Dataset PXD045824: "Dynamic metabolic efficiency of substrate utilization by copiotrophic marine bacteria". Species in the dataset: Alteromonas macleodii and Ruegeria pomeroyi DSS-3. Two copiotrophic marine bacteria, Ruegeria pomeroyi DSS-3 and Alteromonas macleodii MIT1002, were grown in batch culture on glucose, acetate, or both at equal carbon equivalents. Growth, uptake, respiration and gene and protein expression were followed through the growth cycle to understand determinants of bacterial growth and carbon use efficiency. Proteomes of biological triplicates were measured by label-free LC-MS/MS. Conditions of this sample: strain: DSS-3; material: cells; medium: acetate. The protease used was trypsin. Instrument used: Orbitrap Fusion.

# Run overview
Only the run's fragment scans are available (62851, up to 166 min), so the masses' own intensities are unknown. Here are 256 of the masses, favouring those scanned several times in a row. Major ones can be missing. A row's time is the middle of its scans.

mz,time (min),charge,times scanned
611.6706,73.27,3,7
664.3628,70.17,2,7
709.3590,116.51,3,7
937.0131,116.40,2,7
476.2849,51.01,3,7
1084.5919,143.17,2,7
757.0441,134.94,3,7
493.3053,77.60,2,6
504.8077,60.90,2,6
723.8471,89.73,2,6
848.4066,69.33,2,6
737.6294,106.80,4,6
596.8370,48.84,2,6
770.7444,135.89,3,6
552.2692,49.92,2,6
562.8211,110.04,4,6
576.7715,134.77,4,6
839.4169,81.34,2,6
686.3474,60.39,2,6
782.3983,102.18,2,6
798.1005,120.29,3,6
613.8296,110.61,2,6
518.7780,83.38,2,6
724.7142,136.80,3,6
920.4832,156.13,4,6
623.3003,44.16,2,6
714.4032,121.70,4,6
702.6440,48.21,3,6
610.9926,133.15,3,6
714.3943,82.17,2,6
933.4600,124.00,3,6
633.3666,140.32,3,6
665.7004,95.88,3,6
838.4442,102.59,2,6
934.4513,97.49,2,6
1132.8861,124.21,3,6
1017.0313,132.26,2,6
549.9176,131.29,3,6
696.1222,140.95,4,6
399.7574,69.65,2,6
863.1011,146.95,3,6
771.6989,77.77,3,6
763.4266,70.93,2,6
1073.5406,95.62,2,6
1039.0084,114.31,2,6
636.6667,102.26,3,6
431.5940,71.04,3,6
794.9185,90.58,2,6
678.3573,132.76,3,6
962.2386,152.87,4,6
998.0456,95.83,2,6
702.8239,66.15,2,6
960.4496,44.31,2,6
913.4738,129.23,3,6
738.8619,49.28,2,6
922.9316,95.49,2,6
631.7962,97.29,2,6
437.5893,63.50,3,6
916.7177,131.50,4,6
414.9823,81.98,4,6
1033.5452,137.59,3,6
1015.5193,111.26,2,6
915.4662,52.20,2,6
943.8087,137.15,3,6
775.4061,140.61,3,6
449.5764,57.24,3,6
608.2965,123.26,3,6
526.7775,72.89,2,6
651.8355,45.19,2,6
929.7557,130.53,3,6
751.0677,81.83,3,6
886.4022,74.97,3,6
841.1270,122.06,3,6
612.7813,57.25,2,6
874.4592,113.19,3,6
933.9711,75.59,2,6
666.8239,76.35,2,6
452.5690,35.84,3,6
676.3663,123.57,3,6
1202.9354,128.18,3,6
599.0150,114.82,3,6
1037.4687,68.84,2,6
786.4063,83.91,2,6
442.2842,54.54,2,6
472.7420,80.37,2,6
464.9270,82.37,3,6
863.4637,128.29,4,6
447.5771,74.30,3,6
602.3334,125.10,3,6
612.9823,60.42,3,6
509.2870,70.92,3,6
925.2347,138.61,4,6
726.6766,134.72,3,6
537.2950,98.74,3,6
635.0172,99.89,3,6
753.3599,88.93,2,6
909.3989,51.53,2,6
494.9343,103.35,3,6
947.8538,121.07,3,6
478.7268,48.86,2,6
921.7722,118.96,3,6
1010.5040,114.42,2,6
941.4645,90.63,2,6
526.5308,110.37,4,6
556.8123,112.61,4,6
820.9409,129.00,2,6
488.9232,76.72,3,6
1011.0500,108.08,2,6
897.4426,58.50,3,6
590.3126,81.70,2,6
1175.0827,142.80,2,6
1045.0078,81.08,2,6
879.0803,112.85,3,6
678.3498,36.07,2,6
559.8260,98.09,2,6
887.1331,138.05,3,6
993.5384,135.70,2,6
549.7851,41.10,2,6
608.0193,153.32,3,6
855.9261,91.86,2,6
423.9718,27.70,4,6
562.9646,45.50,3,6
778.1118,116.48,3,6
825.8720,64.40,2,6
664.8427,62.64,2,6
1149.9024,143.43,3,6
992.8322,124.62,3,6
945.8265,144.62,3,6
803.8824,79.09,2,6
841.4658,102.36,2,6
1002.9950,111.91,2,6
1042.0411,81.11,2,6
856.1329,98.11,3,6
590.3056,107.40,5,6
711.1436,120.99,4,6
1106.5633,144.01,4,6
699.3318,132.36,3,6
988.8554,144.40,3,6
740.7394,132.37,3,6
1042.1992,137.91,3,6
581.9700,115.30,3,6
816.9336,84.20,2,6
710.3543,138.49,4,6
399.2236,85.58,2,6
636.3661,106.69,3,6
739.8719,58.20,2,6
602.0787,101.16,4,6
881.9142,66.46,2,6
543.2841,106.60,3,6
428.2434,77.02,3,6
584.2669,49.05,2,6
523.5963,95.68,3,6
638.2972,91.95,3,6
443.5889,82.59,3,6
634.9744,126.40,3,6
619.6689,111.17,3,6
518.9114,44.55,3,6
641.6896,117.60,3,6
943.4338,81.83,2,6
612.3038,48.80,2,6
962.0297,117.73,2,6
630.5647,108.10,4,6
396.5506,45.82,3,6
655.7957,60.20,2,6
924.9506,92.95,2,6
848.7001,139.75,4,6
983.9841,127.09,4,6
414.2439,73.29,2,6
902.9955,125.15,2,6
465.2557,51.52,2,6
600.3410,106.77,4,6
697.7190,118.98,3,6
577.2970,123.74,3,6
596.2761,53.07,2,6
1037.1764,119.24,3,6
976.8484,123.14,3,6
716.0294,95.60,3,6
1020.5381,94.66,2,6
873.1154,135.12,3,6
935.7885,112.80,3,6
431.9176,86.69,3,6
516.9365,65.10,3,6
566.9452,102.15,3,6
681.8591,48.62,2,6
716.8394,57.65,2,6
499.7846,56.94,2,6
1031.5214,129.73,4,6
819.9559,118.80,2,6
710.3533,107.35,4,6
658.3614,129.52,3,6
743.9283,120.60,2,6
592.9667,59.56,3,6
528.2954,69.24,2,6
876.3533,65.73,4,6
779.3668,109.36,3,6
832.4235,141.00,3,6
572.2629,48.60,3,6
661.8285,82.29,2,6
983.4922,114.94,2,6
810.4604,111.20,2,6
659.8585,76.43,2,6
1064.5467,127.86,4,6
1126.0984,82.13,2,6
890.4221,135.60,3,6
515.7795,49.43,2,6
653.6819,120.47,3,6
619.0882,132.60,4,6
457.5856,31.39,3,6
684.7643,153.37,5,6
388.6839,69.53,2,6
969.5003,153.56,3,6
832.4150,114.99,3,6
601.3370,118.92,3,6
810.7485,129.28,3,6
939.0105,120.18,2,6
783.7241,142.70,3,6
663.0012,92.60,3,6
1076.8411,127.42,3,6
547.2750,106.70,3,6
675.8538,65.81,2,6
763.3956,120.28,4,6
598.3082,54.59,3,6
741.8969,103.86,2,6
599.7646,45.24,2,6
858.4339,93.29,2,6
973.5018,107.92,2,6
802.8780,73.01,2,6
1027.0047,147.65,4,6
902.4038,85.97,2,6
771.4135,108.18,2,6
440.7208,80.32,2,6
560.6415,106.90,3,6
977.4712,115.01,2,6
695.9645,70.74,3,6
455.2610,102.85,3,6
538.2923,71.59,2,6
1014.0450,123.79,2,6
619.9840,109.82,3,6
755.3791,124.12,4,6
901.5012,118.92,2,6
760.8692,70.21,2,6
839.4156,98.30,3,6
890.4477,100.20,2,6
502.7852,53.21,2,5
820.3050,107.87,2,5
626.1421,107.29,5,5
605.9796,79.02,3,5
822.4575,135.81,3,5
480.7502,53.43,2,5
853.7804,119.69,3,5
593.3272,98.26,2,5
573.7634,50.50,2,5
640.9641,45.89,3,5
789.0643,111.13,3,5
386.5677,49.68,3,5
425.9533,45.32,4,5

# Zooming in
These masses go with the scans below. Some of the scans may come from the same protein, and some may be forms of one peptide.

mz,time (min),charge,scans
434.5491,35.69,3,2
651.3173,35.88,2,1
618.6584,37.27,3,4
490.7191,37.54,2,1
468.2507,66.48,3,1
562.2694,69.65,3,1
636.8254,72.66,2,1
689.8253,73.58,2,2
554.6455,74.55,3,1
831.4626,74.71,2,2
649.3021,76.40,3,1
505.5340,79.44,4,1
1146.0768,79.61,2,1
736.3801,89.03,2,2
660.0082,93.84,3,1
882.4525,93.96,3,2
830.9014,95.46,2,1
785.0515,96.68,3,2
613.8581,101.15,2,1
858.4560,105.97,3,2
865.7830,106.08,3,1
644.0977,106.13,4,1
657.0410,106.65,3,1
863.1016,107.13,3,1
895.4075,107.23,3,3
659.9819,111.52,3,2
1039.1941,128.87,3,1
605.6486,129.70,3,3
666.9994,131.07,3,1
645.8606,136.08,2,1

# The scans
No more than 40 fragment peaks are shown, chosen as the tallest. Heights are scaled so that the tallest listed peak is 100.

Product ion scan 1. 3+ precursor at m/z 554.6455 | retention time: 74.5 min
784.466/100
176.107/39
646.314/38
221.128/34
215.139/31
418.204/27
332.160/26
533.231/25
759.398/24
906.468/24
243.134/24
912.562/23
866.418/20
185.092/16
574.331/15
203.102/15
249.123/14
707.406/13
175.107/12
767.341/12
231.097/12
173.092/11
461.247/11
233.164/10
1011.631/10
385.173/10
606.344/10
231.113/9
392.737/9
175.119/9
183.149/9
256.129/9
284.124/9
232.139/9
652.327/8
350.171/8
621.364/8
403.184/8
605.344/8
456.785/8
Assignments: 175.119 is y1, 461.247 is y4, 574.331 is y5, 784.466 is y7, 392.737 is y7²⁺, 912.562 is y8, 456.785 is y8²⁺, 1011.631 is y9, 621.364 is y11²⁺, 707.406 is y13²⁺, 249.123 is b2, 350.171 is b3, 231.113 is b2-H2O, 332.160 is b3-H2O, 221.128 is a2, 173.092 is int(TA), 231.097 is int(TE), 403.184 is int(TATE)
Peptide call: FTTATEVKPILNATR (confidence 0.99)
Protein: Lipoprotein (SPO1770, Q5LSJ8)
Apparently also in the isolation window: TTFLIDGEGR/2 at m/z 554.78, with 203.102 is b2, 232.139 is y2, 418.204 is y4, 533.231 is y5, 646.314 is y6, 759.398 is y7, 906.468 is y8

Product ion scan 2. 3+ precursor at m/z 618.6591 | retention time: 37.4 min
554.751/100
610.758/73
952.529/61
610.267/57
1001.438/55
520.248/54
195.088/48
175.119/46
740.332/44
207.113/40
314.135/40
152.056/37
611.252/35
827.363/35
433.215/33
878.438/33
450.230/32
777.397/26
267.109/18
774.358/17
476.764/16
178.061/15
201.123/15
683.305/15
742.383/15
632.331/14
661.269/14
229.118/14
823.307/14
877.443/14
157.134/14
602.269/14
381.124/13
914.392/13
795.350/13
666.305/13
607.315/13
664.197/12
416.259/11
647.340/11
Assignments: 742.383 is y7, 952.529 is y9, 476.764 is y9²⁺, 195.088 is b2, 661.269 is b6, 774.358 is b7, 314.135 is b3-H2O, 647.340 is b12-H2O²⁺
Peptide call: GHHEAELKPLAQSHATK (confidence 0.90)
Protein: Myoglobin (MB, P68082, Equus caballus), a common contaminant

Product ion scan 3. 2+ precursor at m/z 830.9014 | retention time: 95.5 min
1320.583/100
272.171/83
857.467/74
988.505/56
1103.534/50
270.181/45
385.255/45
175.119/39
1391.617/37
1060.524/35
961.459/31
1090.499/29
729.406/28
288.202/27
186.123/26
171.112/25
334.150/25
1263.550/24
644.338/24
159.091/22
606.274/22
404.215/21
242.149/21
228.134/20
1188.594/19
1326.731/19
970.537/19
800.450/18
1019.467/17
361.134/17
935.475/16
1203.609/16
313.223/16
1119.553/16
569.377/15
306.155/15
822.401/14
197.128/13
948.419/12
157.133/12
Assignments: 175.119 is y1, 272.171 is y2, 385.255 is y3, 569.377 is y5, 729.406 is y6, 800.450 is y7, 857.467 is y8, 988.505 is y9, 1103.534 is y10, 1320.583 is y12, 1391.617 is y13, 270.181 is b3, 171.112 is int(GL), 242.149 is int(GLA)
Peptide call: VGLAGC(+57.02)DMGAC(+57.02)AILPR (confidence 0.99)
Protein: Enoyl-CoA hydratase/isomerase family protein (SPOA0404, Q5LKH7)

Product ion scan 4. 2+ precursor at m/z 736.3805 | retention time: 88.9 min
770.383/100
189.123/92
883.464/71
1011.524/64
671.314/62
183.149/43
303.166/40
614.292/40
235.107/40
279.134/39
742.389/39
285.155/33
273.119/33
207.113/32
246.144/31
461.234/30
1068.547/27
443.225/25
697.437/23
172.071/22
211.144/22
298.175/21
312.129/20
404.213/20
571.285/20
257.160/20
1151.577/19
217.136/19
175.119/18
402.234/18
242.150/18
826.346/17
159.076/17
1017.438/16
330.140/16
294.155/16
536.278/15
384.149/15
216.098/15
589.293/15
Assignments: 189.123 is y2, 246.144 is y3, 303.166 is y4, 404.213 is y5, 461.234 is y6, 589.293 is y7, 235.107 is b2, 614.292 is b5, 671.314 is b6, 770.383 is b7, 883.464 is b8, 1011.524 is b9, 1068.547 is b10, 285.155 is y4-H2O, 443.225 is y6-H2O, 571.285 is y7-H2O, 1151.577 is b11-H2O, 207.113 is a2, 742.389 is a7, 159.076 is int(GT), 172.071 is int(GGG), 216.098 is int(GTG), 242.150 is int(LQ), 273.119 is int(GTGG), 294.155 is int(HGV)
Peptide call: YALEHGVLQGTGGGL (confidence 0.99)
Protein: DNA-binding response regulator, LuxR family (SPO2575, Q5LQB7)

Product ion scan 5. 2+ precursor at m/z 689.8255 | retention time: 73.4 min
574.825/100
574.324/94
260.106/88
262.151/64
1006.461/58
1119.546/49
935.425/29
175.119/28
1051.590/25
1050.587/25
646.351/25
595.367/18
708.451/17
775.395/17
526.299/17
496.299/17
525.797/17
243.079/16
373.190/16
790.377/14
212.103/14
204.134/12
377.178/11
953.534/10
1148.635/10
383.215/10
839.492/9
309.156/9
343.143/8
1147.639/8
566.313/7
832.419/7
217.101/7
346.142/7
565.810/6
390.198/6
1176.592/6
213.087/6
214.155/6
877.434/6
Assignments: 175.119 is y1, 262.151 is y2, 377.178 is y3, 646.351 is y6, 775.395 is y7, 935.425 is y8, 1006.461 is y9, 1119.546 is y10, 260.106 is b2, 373.190 is b3, 243.079 is b2-NH3
Peptide call: MQIAC(+57.02)EGLVDSR (confidence 0.99)
Protein: Transcriptional regulator, AraC family (SPO0258, Q5LX50)

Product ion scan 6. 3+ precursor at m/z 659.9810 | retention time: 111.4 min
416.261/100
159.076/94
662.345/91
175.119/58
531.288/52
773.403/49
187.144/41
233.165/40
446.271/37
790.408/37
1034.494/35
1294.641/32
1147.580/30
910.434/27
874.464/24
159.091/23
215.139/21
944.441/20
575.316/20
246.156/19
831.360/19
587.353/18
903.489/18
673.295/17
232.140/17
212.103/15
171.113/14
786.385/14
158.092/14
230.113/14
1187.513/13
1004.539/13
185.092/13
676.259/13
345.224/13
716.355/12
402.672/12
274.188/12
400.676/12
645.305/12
Assignments: 175.119 is y1, 246.156 is y2, 416.261 is y4, 531.288 is y5, 874.464 is y8, 1034.494 is y9, 1147.580 is y10, 1294.641 is y11, 716.355 is y12²⁺, 910.434 is y16²⁺, 159.076 is b2, 230.113 is b3, 831.360 is b8, 944.441 is b9, 158.092 is y1-NH3, 212.103 is b3-H2O, 1187.513 is b11-H2O, 171.113 is int(GI), 187.144 is int(TI-CO), 215.139 is int(TI)
Peptide call: SAADTTHFLC(+57.02)TIEDGIAR (confidence 0.99)
Protein: Enoyl-CoA hydratase/isomerase family protein (SPOA0404, Q5LKH7)

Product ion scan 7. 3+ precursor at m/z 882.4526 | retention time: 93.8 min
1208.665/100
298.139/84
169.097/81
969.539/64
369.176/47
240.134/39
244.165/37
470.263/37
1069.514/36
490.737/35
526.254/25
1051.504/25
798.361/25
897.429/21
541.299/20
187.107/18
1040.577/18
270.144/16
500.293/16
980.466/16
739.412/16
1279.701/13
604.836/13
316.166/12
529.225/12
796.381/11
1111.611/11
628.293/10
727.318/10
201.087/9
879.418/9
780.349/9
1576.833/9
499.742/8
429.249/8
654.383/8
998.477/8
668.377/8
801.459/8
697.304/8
Assignments: 244.165 is y2, 187.107 is y3²⁺, 470.263 is y4, 541.299 is y5, 654.383 is y6, 969.539 is y9, 1040.577 is y10, 1111.611 is y11, 1208.665 is y12, 604.836 is y12²⁺, 1279.701 is y13, 1576.833 is y16, 270.144 is b3, 727.318 is b8, 798.361 is b9, 897.429 is b10, 998.477 is b11, 1069.514 is b12, 780.349 is b9-H2O, 879.418 is b10-H2O, 980.466 is b11-H2O, 1051.504 is b12-H2O, 169.097 is int(PA), 201.087 is int(AE), 240.134 is int(APA), 298.139 is int(PAE), 316.166 is int(PAF), 369.176 is int(APAE), 429.249 is int(PAFL), 529.225 is int(PSDSAA)
Peptide call: TPAPSDSAAVTAPAEAPAAPAFLAPEPK (confidence 0.99)
Protein: Lipoprotein (SPO1770, Q5LSJ8)

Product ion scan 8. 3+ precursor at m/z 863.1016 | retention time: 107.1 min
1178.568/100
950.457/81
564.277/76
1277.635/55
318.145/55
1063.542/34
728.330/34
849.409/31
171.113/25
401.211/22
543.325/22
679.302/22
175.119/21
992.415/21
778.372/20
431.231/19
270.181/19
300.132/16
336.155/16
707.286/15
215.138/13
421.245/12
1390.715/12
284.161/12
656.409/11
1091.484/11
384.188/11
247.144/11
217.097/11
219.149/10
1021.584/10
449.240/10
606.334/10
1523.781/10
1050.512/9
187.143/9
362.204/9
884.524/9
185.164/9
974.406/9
Assignments: 175.119 is y1, 543.325 is y5, 656.409 is y6, 884.524 is y8, 1021.584 is y9, 1523.781 is y15, 1050.512 is y21²⁺, 171.113 is b2, 270.181 is b3
Peptide call: AVVFASNGGNFSSGGDVHDIIGPLTR (confidence 0.90)
Protein: Enoyl-CoA hydratase/isomerase family protein (SPOA0404, Q5LKH7)
Apparently also in the isolation window: VKVNDGPFEGFDGMVEGVDDDSQK/3 at m/z 862.05, with 362.204 is y3, 707.286 is y6, 992.415 is y9, 1091.484 is y10

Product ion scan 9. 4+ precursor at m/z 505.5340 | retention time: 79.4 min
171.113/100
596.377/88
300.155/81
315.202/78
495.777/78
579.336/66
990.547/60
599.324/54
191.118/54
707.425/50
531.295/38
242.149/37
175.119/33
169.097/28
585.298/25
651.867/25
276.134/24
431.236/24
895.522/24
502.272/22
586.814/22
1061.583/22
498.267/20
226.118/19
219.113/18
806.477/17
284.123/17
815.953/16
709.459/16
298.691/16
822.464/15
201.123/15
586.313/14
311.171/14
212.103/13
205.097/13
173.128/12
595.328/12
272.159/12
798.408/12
Assignments: 175.119 is y1, 579.336 is y5, 707.425 is y6, 822.464 is y7, 990.547 is y9, 495.777 is y9²⁺, 1061.583 is y10, 531.295 is y10²⁺, 595.328 is y11²⁺, 651.867 is y12²⁺, 815.953 is y16²⁺, 171.113 is b2, 242.149 is b3, 586.313 is y11-H2O²⁺, 586.814 is y11-NH3²⁺, 169.097 is int(AP), 173.128 is int(TV-CO), 191.118 is int(AF-CO), 201.123 is int(TV), 205.097 is int(FG), 219.113 is int(AF), 272.159 is int(ATV), 276.134 is int(AFG), 284.123 is int(PAD)
Peptide call: AVAFGATVLQAPADKPHGLR (confidence 0.99)
Protein: VOC domain-containing protein (SPO3747, Q5LM17)
Apparently also in the isolation window: LGELPALPAK/2 at m/z 504.81, with 300.155 is b3, 315.202 is y3, 596.377 is y6, 709.459 is y7, 895.522 is y9

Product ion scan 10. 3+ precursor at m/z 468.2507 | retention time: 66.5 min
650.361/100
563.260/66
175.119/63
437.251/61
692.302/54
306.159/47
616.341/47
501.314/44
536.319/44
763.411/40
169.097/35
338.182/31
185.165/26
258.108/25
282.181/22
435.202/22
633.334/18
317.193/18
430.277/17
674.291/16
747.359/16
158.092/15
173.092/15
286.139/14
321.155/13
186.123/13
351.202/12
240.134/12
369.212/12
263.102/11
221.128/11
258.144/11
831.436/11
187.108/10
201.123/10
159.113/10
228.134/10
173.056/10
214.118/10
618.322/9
Assignments: 618.322 is y5, 747.359 is y6, 185.165 is a2
Peptide call: LVAADALEDEARK via the M+2 peak (confidence 0.60); or something else (confidence 0.40)
Protein: Enoyl-CoA hydratase/isomerase family protein (SPOA0404, Q5LKH7), if the peptide is right

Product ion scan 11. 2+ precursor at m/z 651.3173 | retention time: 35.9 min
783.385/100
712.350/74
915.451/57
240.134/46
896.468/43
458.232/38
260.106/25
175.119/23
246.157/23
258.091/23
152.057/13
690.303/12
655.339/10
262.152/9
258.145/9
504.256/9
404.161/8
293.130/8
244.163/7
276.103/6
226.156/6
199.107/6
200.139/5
Assignments: 175.119 is y1, 246.157 is y2, 690.303 is y6, 915.451 is y8, 458.232 is y8²⁺, 258.145 is b3, 240.134 is b3-H2O
Peptide call: GSLEPKEGEEAR (confidence 0.90)
Protein: DNA-binding response regulator, LuxR family (SPO2575, Q5LQB7)

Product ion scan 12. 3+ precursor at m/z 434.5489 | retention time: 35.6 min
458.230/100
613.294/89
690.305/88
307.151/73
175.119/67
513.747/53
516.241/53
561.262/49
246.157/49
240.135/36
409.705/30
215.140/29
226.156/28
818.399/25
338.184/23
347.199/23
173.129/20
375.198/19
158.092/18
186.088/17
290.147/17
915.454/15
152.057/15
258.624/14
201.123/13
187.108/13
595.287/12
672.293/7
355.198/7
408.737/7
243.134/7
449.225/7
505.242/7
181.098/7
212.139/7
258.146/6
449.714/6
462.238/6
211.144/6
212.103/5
The same neutral mass as scan 11, in a different charge state and at about the same time. Recurring here: scan 11's b3, y1, y2, y6, y8 and y8²⁺.
Assignments: 175.119 is y1, 246.157 is y2, 375.198 is y3, 561.262 is y5, 690.305 is y6, 818.399 is y7, 409.705 is y7²⁺, 915.454 is y8, 458.230 is y8²⁺, 258.146 is b3, 158.092 is y1-NH3, 672.293 is y6-H2O, 449.225 is y8-H2O²⁺, 449.714 is y8-NH3²⁺, 513.747 is y9-H2O²⁺, 240.135 is b3-H2O, 173.129 is int(SL-CO), 201.123 is int(SL), 215.140 is int(LE-CO), 226.156 is int(PK), 243.134 is int(LE), 355.198 is int(EPK)
Peptide call: GSLEPKEGEEAR (confidence 0.99)
Protein: DNA-binding response regulator, LuxR family (SPO2575, Q5LQB7)

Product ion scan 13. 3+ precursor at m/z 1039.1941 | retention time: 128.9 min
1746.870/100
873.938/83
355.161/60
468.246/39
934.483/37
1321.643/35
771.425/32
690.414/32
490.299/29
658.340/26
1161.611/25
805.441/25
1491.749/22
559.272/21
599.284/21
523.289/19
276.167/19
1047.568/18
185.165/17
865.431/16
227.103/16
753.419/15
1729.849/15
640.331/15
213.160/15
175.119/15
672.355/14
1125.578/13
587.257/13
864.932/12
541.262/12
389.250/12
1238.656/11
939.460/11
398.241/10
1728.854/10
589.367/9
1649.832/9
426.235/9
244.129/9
Assignments: 175.119 is y1, 276.167 is y2, 389.250 is y3, 490.299 is y4, 589.367 is y5, 690.414 is y6, 805.441 is y7, 934.483 is y8, 1047.568 is y9, 1161.611 is y10, 1321.643 is y11, 1491.749 is y13, 1746.870 is y16, 873.938 is y16²⁺, 939.460 is y17²⁺, 213.160 is b2, 658.340 is b7, 771.425 is b8, 1125.578 is b11, 1238.656 is b12, 1728.854 is y16-H2O, 1729.849 is y16-NH3, 864.932 is y16-H2O²⁺, 865.431 is y16-NH3²⁺, 468.246 is b5-H2O, 640.331 is b7-H2O, 753.419 is b8-H2O, 185.165 is a2, 227.103 is int(PE), 355.161 is int(PEQ), 426.235 is int(PGTGL), 599.284 is int(PEQLM)
Peptide call: LVASDTALPEQLMPGTGLC(+57.02)NLEDTVTLTR (confidence 0.99)
Protein: Dihydrodipicolinate synthase family protein (SPO1701, Q5LSR5)

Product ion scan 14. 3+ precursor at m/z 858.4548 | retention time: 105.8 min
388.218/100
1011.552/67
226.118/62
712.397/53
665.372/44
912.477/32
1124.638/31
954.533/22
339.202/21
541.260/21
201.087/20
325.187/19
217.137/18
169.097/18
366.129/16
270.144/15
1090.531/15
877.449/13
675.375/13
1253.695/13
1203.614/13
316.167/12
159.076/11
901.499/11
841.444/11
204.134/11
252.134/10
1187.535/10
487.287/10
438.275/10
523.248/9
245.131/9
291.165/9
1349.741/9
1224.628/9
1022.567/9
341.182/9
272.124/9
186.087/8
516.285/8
Assignments: 204.134 is y2, 291.165 is y3, 388.218 is y4, 487.287 is y5, 712.397 is y7, 841.444 is y8, 912.477 is y9, 1011.552 is y10, 1124.638 is y11, 1349.741 is y13, 675.375 is y13²⁺, 201.087 is b2, 272.124 is b3, 541.260 is b6, 1224.628 is b13, 523.248 is b6-H2O, 169.097 is int(AP), 226.118 is int(PQ), 252.134 is int(PAT-H2O), 270.144 is int(PAT), 316.167 is int(PAF), 325.187 is int(PQV), 339.202 is int(PQL), 341.182 is int(APAT), 516.285 is int(PAFLS)
Peptide call: AEAPATPAFLSPAPQLVAEPQVPSGK (confidence 0.99)
Protein: Lipoprotein (SPO1770, Q5LSJ8)

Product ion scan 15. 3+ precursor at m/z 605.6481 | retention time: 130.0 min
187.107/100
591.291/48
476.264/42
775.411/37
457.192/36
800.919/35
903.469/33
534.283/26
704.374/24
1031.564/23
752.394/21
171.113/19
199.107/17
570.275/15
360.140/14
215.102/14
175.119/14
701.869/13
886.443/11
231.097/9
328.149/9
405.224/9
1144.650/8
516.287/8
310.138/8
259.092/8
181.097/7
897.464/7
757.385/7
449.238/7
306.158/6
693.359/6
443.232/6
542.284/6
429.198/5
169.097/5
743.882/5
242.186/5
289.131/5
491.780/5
Assignments: 175.119 is y1, 306.158 is y2, 405.224 is y3, 476.264 is y4, 591.291 is y5, 704.374 is y6, 775.411 is y7, 903.469 is y8, 1031.564 is y9, 516.287 is y9²⁺, 1144.650 is y10, 701.869 is y12²⁺, 752.394 is y13²⁺, 800.919 is y14²⁺, 534.283 is y14³⁺, 215.102 is b2, 289.131 is y2-NH3, 886.443 is y8-NH3, 443.232 is y8-H2O²⁺, 693.359 is y12-NH3²⁺, 743.882 is y13-NH3²⁺, 187.107 is a2, 171.113 is int(AV), 181.097 is int(PT-H2O), 199.107 is int(PT), 231.097 is int(TE), 242.186 is int(IK), 259.092 is int(EE), 310.138 is int(PTE-H2O), 328.149 is int(PTE), 360.140 is int(TEE), 457.192 is int(PTEE), 570.275 is int(PTEEI)
Peptide call: DVPTEEIKQAIDAVMR (confidence 0.99)
Protein: DNA-binding response regulator, LuxR family (SPO2575, Q5LQB7)

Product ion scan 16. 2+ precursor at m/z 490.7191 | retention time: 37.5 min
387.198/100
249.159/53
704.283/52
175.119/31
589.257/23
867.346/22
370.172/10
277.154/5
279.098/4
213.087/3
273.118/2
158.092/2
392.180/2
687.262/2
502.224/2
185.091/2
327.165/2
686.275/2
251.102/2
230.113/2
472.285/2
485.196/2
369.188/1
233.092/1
Assignments: 175.119 is y1, 387.198 is y3, 502.224 is y4, 589.257 is y5, 704.283 is y6, 867.346 is y7, 277.154 is b2, 392.180 is b3, 158.092 is y1-NH3, 273.118 is y2-NH3, 369.188 is y3-H2O, 370.172 is y3-NH3, 485.196 is y4-NH3, 686.275 is y6-H2O, 687.262 is y6-NH3, 249.159 is a2, 185.091 is int(DP-CO), 213.087 is int(DP), 251.102 is int(YD-CO), 279.098 is int(YD)
Peptide call: LYDSDPDR (confidence 0.99)
Protein: VOC domain-containing protein (SPO3747, Q5LM17)

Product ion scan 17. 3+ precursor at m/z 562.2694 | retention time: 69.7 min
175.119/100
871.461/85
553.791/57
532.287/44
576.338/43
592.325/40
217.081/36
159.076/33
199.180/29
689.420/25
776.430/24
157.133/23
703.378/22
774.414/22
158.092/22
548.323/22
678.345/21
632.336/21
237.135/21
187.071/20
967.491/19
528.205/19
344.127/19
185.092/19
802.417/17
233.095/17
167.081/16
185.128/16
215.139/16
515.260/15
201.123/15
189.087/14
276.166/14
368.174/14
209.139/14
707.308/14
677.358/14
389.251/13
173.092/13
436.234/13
Assignments: 175.119 is y1, 389.251 is y3, 632.336 is y5, 703.378 is y6, 774.414 is y7, 871.461 is y8, 436.234 is y8²⁺, 187.071 is b2, 158.092 is y1-NH3, 159.076 is a2, 368.174 is int(MVH), 528.205 is int(C(+57.02)MVH)
Peptide call: GEC(+57.02)MVHVPAANETLR via the M+1 peak (confidence 0.99)
Protein: Transcriptional regulator, AraC family (SPO0258, Q5LX50)

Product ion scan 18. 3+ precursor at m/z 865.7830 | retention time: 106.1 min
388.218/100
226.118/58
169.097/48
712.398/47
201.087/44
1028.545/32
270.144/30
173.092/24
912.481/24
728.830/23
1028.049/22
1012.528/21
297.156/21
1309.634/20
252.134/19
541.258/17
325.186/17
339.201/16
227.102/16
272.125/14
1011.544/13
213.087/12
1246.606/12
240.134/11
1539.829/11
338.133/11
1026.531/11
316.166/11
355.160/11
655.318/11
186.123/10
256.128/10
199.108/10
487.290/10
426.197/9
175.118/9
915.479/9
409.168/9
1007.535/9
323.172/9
Assignments: -
Peptide call: no confident match

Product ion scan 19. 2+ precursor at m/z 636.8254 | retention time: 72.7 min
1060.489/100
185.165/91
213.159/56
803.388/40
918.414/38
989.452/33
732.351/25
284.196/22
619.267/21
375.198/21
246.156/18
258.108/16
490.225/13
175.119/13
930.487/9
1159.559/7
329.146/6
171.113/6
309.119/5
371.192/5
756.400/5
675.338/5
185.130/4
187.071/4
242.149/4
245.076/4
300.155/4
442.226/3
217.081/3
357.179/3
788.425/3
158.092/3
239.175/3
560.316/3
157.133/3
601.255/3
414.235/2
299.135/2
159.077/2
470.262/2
Assignments: 175.119 is y1, 246.156 is y2, 375.198 is y3, 490.225 is y4, 619.267 is y5, 732.351 is y6, 803.388 is y7, 918.414 is y8, 989.452 is y9, 1060.489 is y10, 1159.559 is y11, 213.159 is b2, 284.196 is b3, 470.262 is b5, 158.092 is y1-NH3, 601.255 is y5-H2O, 185.165 is a2, 157.133 is int(AL-CO), 159.077 is int(AD-CO), 171.113 is int(VA), 185.130 is int(AL), 187.071 is int(AD), 217.081 is int(ED-CO), 242.149 is int(VAA), 245.076 is int(ED), 258.108 is int(AAD), 300.155 is int(DAL), 329.146 is int(AADA), 357.179 is int(VAAD), 371.192 is int(ADAL)
Peptide call: LVAADALEDEAR (confidence 0.99)
Protein: Enoyl-CoA hydratase/isomerase family protein (SPOA0404, Q5LKH7)

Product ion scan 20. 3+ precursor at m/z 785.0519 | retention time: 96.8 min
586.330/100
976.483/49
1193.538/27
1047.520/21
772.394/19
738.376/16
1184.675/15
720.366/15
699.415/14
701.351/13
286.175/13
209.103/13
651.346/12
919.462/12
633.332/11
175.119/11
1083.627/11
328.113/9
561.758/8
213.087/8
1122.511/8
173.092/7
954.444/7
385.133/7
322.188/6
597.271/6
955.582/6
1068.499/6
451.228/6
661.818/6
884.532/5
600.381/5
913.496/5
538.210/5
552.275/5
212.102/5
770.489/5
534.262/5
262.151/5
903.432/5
Assignments: 175.119 is y1, 262.151 is y2, 586.330 is y5, 701.351 is y6, 772.394 is y7, 919.462 is y8, 976.483 is y9, 1047.520 is y10, 209.103 is b2, 322.188 is b3, 451.228 is b4, 552.275 is b5, 651.346 is b6, 738.376 is b7, 1122.511 is b11, 561.758 is b11²⁺, 1193.538 is b12, 597.271 is b12²⁺, 534.262 is b5-H2O, 633.332 is b6-H2O, 720.366 is b7-H2O, 212.102 is int(PN), 213.087 is int(PD), 328.113 is int(PDD), 385.133 is int(PDDG)
Peptide call: AHLETVSPDDGALAGFADPNLSR (confidence 0.99)
Protein: Transcriptional regulator, AraC family (SPO0258, Q5LX50)
Apparently also in the isolation window: TAIVTGAANGIGLAIAR/2 at m/z 784.96, with 173.092 is b2, 286.175 is b3, 600.381 is y6, 770.489 is y8, 884.532 is y9, 1083.627 is y12, 1184.675 is y13

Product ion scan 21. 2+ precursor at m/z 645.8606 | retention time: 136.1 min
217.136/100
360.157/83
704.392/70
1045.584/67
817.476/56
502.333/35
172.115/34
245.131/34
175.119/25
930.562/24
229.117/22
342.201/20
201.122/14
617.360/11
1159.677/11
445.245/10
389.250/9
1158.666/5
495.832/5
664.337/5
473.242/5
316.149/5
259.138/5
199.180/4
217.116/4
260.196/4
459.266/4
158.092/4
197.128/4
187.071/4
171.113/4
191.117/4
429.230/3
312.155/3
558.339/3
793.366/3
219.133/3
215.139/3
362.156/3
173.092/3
Assignments: 175.119 is y1, 389.250 is y3, 502.333 is y4, 617.360 is y5, 704.392 is y6, 817.476 is y7, 930.562 is y8, 1045.584 is y9, 1158.666 is y10, 245.131 is b2, 360.157 is b3, 473.242 is b4, 158.092 is y1-NH3, 259.138 is y2-NH3, 217.136 is a2, 445.245 is a4, 197.128 is int(LT-H2O), 201.122 is int(LS), 215.139 is int(LT), 229.117 is int(LD), 316.149 is int(LSD), 342.201 is int(LDL), 429.230 is int(DLLS), 1159.677 is y10 13C
Peptide call: MLDLLSDILTR via the M+1 peak (confidence 0.99)
Protein: Transcriptional regulator, AraC family (SPO0258, Q5LX50)

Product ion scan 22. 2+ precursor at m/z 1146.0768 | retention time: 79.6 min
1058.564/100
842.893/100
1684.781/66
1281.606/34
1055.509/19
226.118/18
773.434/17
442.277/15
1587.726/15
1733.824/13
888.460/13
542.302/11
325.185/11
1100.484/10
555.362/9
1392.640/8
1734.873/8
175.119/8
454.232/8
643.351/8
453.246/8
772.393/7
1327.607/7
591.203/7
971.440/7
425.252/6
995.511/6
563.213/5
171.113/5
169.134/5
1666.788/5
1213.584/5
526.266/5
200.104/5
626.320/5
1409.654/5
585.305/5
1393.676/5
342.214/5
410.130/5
Assignments: 175.119 is y1, 226.118 is b2, 325.185 is b3, 454.232 is b4, 772.393 is b13²⁺
Peptide call: QPVESFKDALEWLMNEAKR (confidence 0.55); or something else (confidence 0.45)
Protein: DNA gyrase subunit B (gyrB, A0A6T9XX57, Alteromonas macleodii), if the peptide is right
Apparently also in the isolation window: SGNEGYPPYNIEQTSETSYR/2 at m/z 1146.51, with 971.440 is y8, 1100.484 is y9, 1327.607 is y11, 1587.726 is y13, 1684.781 is y14

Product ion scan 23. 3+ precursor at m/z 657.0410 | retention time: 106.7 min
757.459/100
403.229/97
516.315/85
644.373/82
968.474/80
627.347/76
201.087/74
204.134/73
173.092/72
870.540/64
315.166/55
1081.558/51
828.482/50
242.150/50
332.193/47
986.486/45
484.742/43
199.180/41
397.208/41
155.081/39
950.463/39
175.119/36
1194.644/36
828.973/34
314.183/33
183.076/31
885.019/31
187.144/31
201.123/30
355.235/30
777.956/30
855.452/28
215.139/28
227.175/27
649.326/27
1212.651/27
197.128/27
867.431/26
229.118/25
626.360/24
Assignments: 204.134 is y2, 332.193 is y3, 403.229 is y4, 516.315 is y5, 644.373 is y6, 757.459 is y7, 870.540 is y8, 777.956 is y14²⁺, 828.482 is y15²⁺, 885.019 is y16²⁺, 201.087 is b2, 986.486 is b9, 1212.651 is b11, 314.183 is y3-H2O, 315.166 is y3-NH3, 627.347 is y6-NH3, 183.076 is b2-H2O, 397.208 is b4-H2O, 867.431 is b8-H2O, 968.474 is b9-H2O, 484.742 is b9-H2O²⁺, 1081.558 is b10-H2O, 1194.644 is b11-H2O, 173.092 is a2, 187.144 is int(LT-CO), 197.128 is int(LT-H2O), 199.180 is int(IL-CO), 215.139 is int(LT), 227.175 is int(IL), 242.150 is int(LQ), 355.235 is int(LLQ)
Peptide call: EALTGREQTILLQLAQGK (confidence 0.99)
Protein: DNA-binding response regulator, LuxR family (SPO2575, Q5LQB7)

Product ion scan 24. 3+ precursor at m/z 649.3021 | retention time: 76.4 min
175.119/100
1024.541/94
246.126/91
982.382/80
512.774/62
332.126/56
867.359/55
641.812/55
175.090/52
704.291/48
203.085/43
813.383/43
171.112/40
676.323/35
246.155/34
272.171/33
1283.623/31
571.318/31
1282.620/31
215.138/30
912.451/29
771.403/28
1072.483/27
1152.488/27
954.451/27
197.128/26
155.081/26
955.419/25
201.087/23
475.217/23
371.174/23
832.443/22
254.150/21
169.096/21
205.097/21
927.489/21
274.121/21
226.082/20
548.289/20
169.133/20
Assignments: 175.119 is y1, 203.085 is b2, 332.126 is b3, 912.451 is b8, 175.090 is a2
Peptide call: MAEVHSRTYYDFRDR (confidence 0.35); or something else (confidence 0.65)
Protein: Transcriptional regulator, TetR family (SPOA0067, Q5LLG0), if the peptide is right

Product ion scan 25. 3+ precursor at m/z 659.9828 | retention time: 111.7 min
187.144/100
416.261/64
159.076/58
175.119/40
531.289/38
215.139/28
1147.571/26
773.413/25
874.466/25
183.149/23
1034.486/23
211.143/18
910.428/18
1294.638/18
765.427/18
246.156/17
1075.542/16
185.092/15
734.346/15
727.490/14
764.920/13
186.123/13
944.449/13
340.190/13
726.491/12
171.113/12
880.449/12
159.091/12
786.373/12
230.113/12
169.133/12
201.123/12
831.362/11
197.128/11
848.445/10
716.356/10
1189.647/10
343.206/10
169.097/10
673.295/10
Same precursor as scan 6 and at about the same time. Recurring here: scan 6's y4, y5, y8, y9, y10, y11, y12²⁺ and y16²⁺.
Assignments: 175.119 is y1, 246.156 is y2, 416.261 is y4, 531.289 is y5, 773.413 is y7, 874.466 is y8, 1034.486 is y9, 1147.571 is y10, 1294.638 is y11, 716.356 is y12²⁺, 910.428 is y16²⁺, 159.076 is b2, 230.113 is b3, 831.362 is b8, 944.449 is b9, 171.113 is int(GI), 187.144 is int(TI-CO), 197.128 is int(TI-H2O), 215.139 is int(TI)
Peptide call: SAADTTHFLC(+57.02)TIEDGIAR (confidence 0.99)
Protein: Enoyl-CoA hydratase/isomerase family protein (SPOA0404, Q5LKH7)

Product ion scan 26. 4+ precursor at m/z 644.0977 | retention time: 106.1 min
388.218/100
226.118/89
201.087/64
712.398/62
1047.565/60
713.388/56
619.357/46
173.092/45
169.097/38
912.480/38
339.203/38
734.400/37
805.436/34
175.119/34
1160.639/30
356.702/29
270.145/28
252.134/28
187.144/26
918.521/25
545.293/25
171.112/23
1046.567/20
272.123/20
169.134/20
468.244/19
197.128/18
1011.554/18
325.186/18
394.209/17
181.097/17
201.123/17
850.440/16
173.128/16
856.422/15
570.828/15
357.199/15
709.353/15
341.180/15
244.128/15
Same neutral mass as scan 14, at another charge and at about the same time. The peaks in common include scan 14's b2, b3, y4, y7, y9 and y10.
Assignments: 388.218 is y4, 712.398 is y7, 356.702 is y7²⁺, 912.480 is y9, 1011.554 is y10, 201.087 is b2, 272.123 is b3, 709.353 is b8, 856.422 is b9, 173.092 is a2, 244.128 is a3, 252.134 is int(PAT-H2O), 270.145 is int(PAT), 325.186 is int(PQV), 339.203 is int(PQL), 341.180 is int(APAT), 394.209 is int(PAPQ)
Peptide call: AEAPATPAFLSPAPQLVAEPQVPSGK (confidence 0.90)
Protein: Lipoprotein (SPO1770, Q5LSJ8)
Apparently also in the isolation window: KIEIAPLAFMR/2 at m/z 644.87, with 175.119 is y1, 734.400 is y6, 805.436 is y7, 918.521 is y8, 1047.565 is y9

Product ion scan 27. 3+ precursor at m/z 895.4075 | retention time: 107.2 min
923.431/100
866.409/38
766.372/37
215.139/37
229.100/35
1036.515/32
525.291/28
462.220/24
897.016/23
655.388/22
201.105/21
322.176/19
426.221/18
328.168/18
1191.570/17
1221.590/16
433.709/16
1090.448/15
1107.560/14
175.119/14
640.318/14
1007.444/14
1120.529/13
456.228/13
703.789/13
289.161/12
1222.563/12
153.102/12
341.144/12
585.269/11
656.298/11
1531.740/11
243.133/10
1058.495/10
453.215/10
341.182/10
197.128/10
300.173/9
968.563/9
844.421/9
Assignments: 175.119 is y1, 289.161 is y2, 426.221 is y3, 525.291 is y4, 640.318 is y5, 866.409 is y7, 433.709 is y7²⁺, 923.431 is y8, 462.220 is y8²⁺, 1036.515 is y9, 1107.560 is y10, 1221.590 is y11, 243.133 is b2, 322.176 is b3-H2O, 453.215 is b4-H2O, 215.139 is a2, 201.105 is int(PM-CO), 229.100 is int(PM), 328.168 is int(PMV), 456.228 is int(PMVQ), 585.269 is int(PMVQE)
Peptide call: ELPMVQEASTMDMNALGPEDVHNR (confidence 0.90)
Protein: Uncharacterized protein (HW564_05460, A0A850LFI9)

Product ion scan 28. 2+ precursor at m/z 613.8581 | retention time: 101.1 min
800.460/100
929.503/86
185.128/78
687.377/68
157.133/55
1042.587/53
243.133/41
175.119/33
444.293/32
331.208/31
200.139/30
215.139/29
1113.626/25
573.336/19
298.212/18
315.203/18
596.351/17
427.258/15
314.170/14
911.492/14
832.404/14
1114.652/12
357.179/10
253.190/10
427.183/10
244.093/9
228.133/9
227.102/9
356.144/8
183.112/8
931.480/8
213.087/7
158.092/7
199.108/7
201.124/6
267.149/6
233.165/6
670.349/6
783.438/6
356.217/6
Assignments: 175.119 is y1, 331.208 is y3, 444.293 is y4, 573.336 is y5, 687.377 is y6, 800.460 is y7, 929.503 is y8, 1042.587 is y9, 1113.626 is y10, 185.128 is b2, 298.212 is b3, 427.258 is b4, 158.092 is y1-NH3, 670.349 is y6-NH3, 911.492 is y8-H2O, 157.133 is a2, 200.139 is int(LN-CO), 215.139 is int(LE-CO), 228.133 is int(LN), 243.133 is int(LE), 244.093 is int(NE), 314.170 is int(ALE), 356.217 is int(LEL), 357.179 is int(ELN)
Peptide call: LALELNEIGVR (confidence 0.99)
Protein: Uncharacterized protein (SPOA0083, Q5LLE4)

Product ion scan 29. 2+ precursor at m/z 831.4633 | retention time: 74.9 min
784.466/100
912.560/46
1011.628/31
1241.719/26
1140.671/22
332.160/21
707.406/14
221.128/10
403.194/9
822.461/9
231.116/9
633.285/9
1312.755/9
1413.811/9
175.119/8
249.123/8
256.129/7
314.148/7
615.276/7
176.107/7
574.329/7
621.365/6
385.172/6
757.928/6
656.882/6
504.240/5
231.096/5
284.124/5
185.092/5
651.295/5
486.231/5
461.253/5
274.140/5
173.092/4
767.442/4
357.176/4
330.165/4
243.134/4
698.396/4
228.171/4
The same neutral mass as scan 1, in a different charge state and at about the same time. Shared peaks include scan 1's b2, y1, y5, y7, y8, y9, y11²⁺ and y13²⁺.
Assignments: 175.119 is y1, 574.329 is y5, 784.466 is y7, 912.560 is y8, 1011.628 is y9, 1140.671 is y10, 1241.719 is y11, 621.365 is y11²⁺, 1312.755 is y12, 656.882 is y12²⁺, 1413.811 is y13, 707.406 is y13²⁺, 757.928 is y14²⁺, 249.123 is b2, 651.295 is b6, 767.442 is y7-NH3, 698.396 is y13-H2O²⁺, 332.160 is b3-H2O, 403.194 is b4-H2O, 504.240 is b5-H2O, 633.285 is b6-H2O, 221.128 is a2, 822.461 is parent-H2O²⁺, 173.092 is int(TA), 228.171 is int(VK), 231.096 is int(TE), 256.129 is int(TTA-H2O), 274.140 is int(TTA), 330.165 is int(TEV)
Peptide call: FTTATEVKPILNATR (confidence 0.99)
Protein: Lipoprotein (SPO1770, Q5LSJ8)

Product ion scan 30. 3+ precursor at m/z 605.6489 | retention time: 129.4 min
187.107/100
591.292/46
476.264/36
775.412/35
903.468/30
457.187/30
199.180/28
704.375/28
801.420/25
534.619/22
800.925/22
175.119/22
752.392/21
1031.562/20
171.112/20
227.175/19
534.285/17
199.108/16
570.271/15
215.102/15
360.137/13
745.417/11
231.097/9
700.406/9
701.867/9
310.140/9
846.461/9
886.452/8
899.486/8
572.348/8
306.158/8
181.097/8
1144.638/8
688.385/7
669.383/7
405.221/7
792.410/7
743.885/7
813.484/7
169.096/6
Same precursor as scan 15. Recurring here: that scan's y7, y8, y9, y10, y12²⁺, y13²⁺, y14²⁺ and y14³⁺.
Assignments: 175.119 is y1, 306.158 is y2, 405.221 is y3, 476.264 is y4, 591.292 is y5, 704.375 is y6, 775.412 is y7, 903.468 is y8, 1031.562 is y9, 1144.638 is y10, 701.867 is y12²⁺, 752.392 is y13²⁺, 800.925 is y14²⁺, 534.285 is y14³⁺, 215.102 is b2, 886.452 is y8-NH3, 743.885 is y13-NH3²⁺, 792.410 is y14-NH3²⁺, 187.107 is a2, 171.112 is int(AV), 181.097 is int(PT-H2O), 199.108 is int(PT), 231.097 is int(TE), 360.137 is int(TEE), 570.271 is int(PTEEI), 534.619 is y14³⁺ 13C, 801.420 is y14²⁺ 13C
Peptide call: DVPTEEIKQAIDAVMR (confidence 0.99)
Protein: DNA-binding response regulator, LuxR family (SPO2575, Q5LQB7)

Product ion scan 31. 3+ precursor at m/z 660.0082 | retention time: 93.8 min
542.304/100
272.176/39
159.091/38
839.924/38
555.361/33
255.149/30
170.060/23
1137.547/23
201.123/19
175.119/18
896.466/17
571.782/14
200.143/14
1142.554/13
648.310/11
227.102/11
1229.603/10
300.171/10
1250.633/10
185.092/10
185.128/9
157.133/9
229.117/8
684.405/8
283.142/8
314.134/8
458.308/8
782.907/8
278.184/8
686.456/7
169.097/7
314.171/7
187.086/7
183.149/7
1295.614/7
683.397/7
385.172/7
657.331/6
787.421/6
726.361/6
Assignments: 175.119 is y1, 542.304 is y6, 657.331 is y7, 1295.614 is y13, 648.310 is y13²⁺, 726.361 is y14²⁺, 782.907 is y15²⁺, 839.924 is y16²⁺, 896.466 is y17²⁺, 300.171 is b2, 683.397 is b5, 272.176 is a2, 169.097 is int(PA), 159.091 is immonium W
Peptide call: WLNLRPPQMNADPAAGAR (confidence 0.99)
Protein: Dihydrodipicolinate synthase family protein (SPO1701, Q5LSR5)
Apparently also in the isolation window: LAELTKDSEIEKPELTGVEPAVLR/4 at m/z 660.11, with 185.128 is b2, 314.171 is b3, 458.308 is y4, 555.361 is y5, 684.405 is y6

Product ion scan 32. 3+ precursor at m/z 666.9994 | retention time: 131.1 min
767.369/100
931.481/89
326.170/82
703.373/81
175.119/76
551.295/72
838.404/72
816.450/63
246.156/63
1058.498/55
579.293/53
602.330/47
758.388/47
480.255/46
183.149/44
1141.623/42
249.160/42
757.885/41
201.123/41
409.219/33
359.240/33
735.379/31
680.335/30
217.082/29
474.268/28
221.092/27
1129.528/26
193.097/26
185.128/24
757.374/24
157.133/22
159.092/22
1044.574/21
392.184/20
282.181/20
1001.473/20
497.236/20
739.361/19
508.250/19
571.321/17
Assignments: 175.119 is y1, 409.219 is y3, 480.255 is y4, 551.295 is y5, 680.335 is y6, 767.369 is y7, 838.404 is y8, 1001.473 is y9, 1058.498 is y10, 1129.528 is y11, 201.123 is b2, 757.374 is b8, 282.181 is b3-H2O, 739.361 is b8-H2O
Peptide call: LSVADAAELAGYASEAAFSR (confidence 0.99)
Protein: Transcriptional regulator, AraC family (SPO0258, Q5LX50)
Apparently also in the isolation window: LYDTYGFPLDLTQDALR/3 at m/z 667.67, with 359.240 is y3, 392.184 is b3, 474.268 is y4, 602.330 is y5, 703.373 is y6, 931.481 is y8, 1044.574 is y9, 1141.623 is y10

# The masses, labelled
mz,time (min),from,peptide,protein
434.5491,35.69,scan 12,GSLEPKEGEEAR,"DNA-binding response regulator, LuxR family (Q5LQB7)"
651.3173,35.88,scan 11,GSLEPKEGEEAR,"DNA-binding response regulator, LuxR family (Q5LQB7)"
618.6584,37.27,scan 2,GHHEAELKPLAQSHATK,"MB of Equus caballus, a contaminant"
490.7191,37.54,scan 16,LYDSDPDR,VOC domain-containing protein (Q5LM17)
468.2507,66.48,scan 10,LVAADALEDEARK via the M+2 peak (uncertain),"Enoyl-CoA hydratase/isomerase family protein (Q5LKH7), if the peptide is right"
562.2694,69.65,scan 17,GEC(+57.02)MVHVPAANETLR via the M+1 peak,"Transcriptional regulator, AraC family (Q5LX50)"
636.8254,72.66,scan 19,LVAADALEDEAR,Enoyl-CoA hydratase/isomerase family protein (Q5LKH7)
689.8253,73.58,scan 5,MQIAC(+57.02)EGLVDSR,"Transcriptional regulator, AraC family (Q5LX50)"
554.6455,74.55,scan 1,FTTATEVKPILNATR,Lipoprotein (Q5LSJ8)
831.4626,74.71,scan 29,FTTATEVKPILNATR,Lipoprotein (Q5LSJ8)
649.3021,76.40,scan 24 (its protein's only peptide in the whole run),MAEVHSRTYYDFRDR (only a guess),"Transcriptional regulator, TetR family (Q5LLG0), if the peptide is right (rests on one peptide)"
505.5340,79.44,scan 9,AVAFGATVLQAPADKPHGLR,VOC domain-containing protein (Q5LM17)
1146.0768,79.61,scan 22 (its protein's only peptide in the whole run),QPVESFKDALEWLMNEAKR (uncertain),"gyrB, if the peptide is right (rests on one peptide)"
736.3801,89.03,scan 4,YALEHGVLQGTGGGL,"DNA-binding response regulator, LuxR family (Q5LQB7)"
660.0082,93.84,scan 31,WLNLRPPQMNADPAAGAR,Dihydrodipicolinate synthase family protein (Q5LSR5)
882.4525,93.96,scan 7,TPAPSDSAAVTAPAEAPAAPAFLAPEPK,Lipoprotein (Q5LSJ8)
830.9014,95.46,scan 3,VGLAGC(+57.02)DMGAC(+57.02)AILPR,Enoyl-CoA hydratase/isomerase family protein (Q5LKH7)
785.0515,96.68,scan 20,AHLETVSPDDGALAGFADPNLSR,"Transcriptional regulator, AraC family (Q5LX50)"
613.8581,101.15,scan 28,LALELNEIGVR,Uncharacterized protein (Q5LLE4)
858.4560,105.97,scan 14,AEAPATPAFLSPAPQLVAEPQVPSGK,Lipoprotein (Q5LSJ8)
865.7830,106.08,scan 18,unknown,-
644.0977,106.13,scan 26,AEAPATPAFLSPAPQLVAEPQVPSGK,Lipoprotein (Q5LSJ8)
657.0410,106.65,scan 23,EALTGREQTILLQLAQGK,"DNA-binding response regulator, LuxR family (Q5LQB7)"
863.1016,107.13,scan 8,AVVFASNGGNFSSGGDVHDIIGPLTR,Enoyl-CoA hydratase/isomerase family protein (Q5LKH7)
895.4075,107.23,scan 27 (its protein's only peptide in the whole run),ELPMVQEASTMDMNALGPEDVHNR,Uncharacterized protein (A0A850LFI9) (rests on one peptide)
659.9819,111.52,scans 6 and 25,SAADTTHFLC(+57.02)TIEDGIAR,Enoyl-CoA hydratase/isomerase family protein (Q5LKH7)
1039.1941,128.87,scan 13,LVASDTALPEQLMPGTGLC(+57.02)NLEDTVTLTR,Dihydrodipicolinate synthase family protein (Q5LSR5)
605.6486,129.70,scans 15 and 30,DVPTEEIKQAIDAVMR,"DNA-binding response regulator, LuxR family (Q5LQB7)"
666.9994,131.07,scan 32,LSVADAAELAGYASEAAFSR,"Transcriptional regulator, AraC family (Q5LX50)"
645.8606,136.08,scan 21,MLDLLSDILTR via the M+1 peak,"Transcriptional regulator, AraC family (Q5LX50)"

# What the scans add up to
- Scans 1, 7, 14, 26 and 29: 3 peptides of Lipoprotein (SPO1770, Q5LSJ8). These scans cover residues 28-96 of its 196 residues.
- Scans 3, 6, 8, 19 and 25: 4 peptides of Enoyl-CoA hydratase/isomerase family protein (SPOA0404, Q5LKH7). These scans cover residues 2-19, 54-79, 143-158 and 189-200 of its 267 residues. Scan 10 may belong here too.
- Scans 4, 11, 12, 15, 23 and 30: 4 peptides of DNA-binding response regulator, LuxR family (SPO2575, Q5LQB7). These scans cover residues 109-124, 135-164 and 202-216 of its 216 residues.
- Scans 5, 17, 20, 21 and 32: 5 peptides of Transcriptional regulator, AraC family (SPO0258, Q5LX50). These scans cover residues 1-11, 47-61, 195-217 and 267-298 of its 326 residues.
- Scans 9 and 16: 2 peptides of VOC domain-containing protein (SPO3747, Q5LM17). These scans cover residues 90-97 and 102-121 of its 142 residues.
- Scans 13 and 31: 2 peptides of Dihydrodipicolinate synthase family protein (SPO1701, Q5LSR5). These scans cover residues 66-94 and 273-290 of its 297 residues.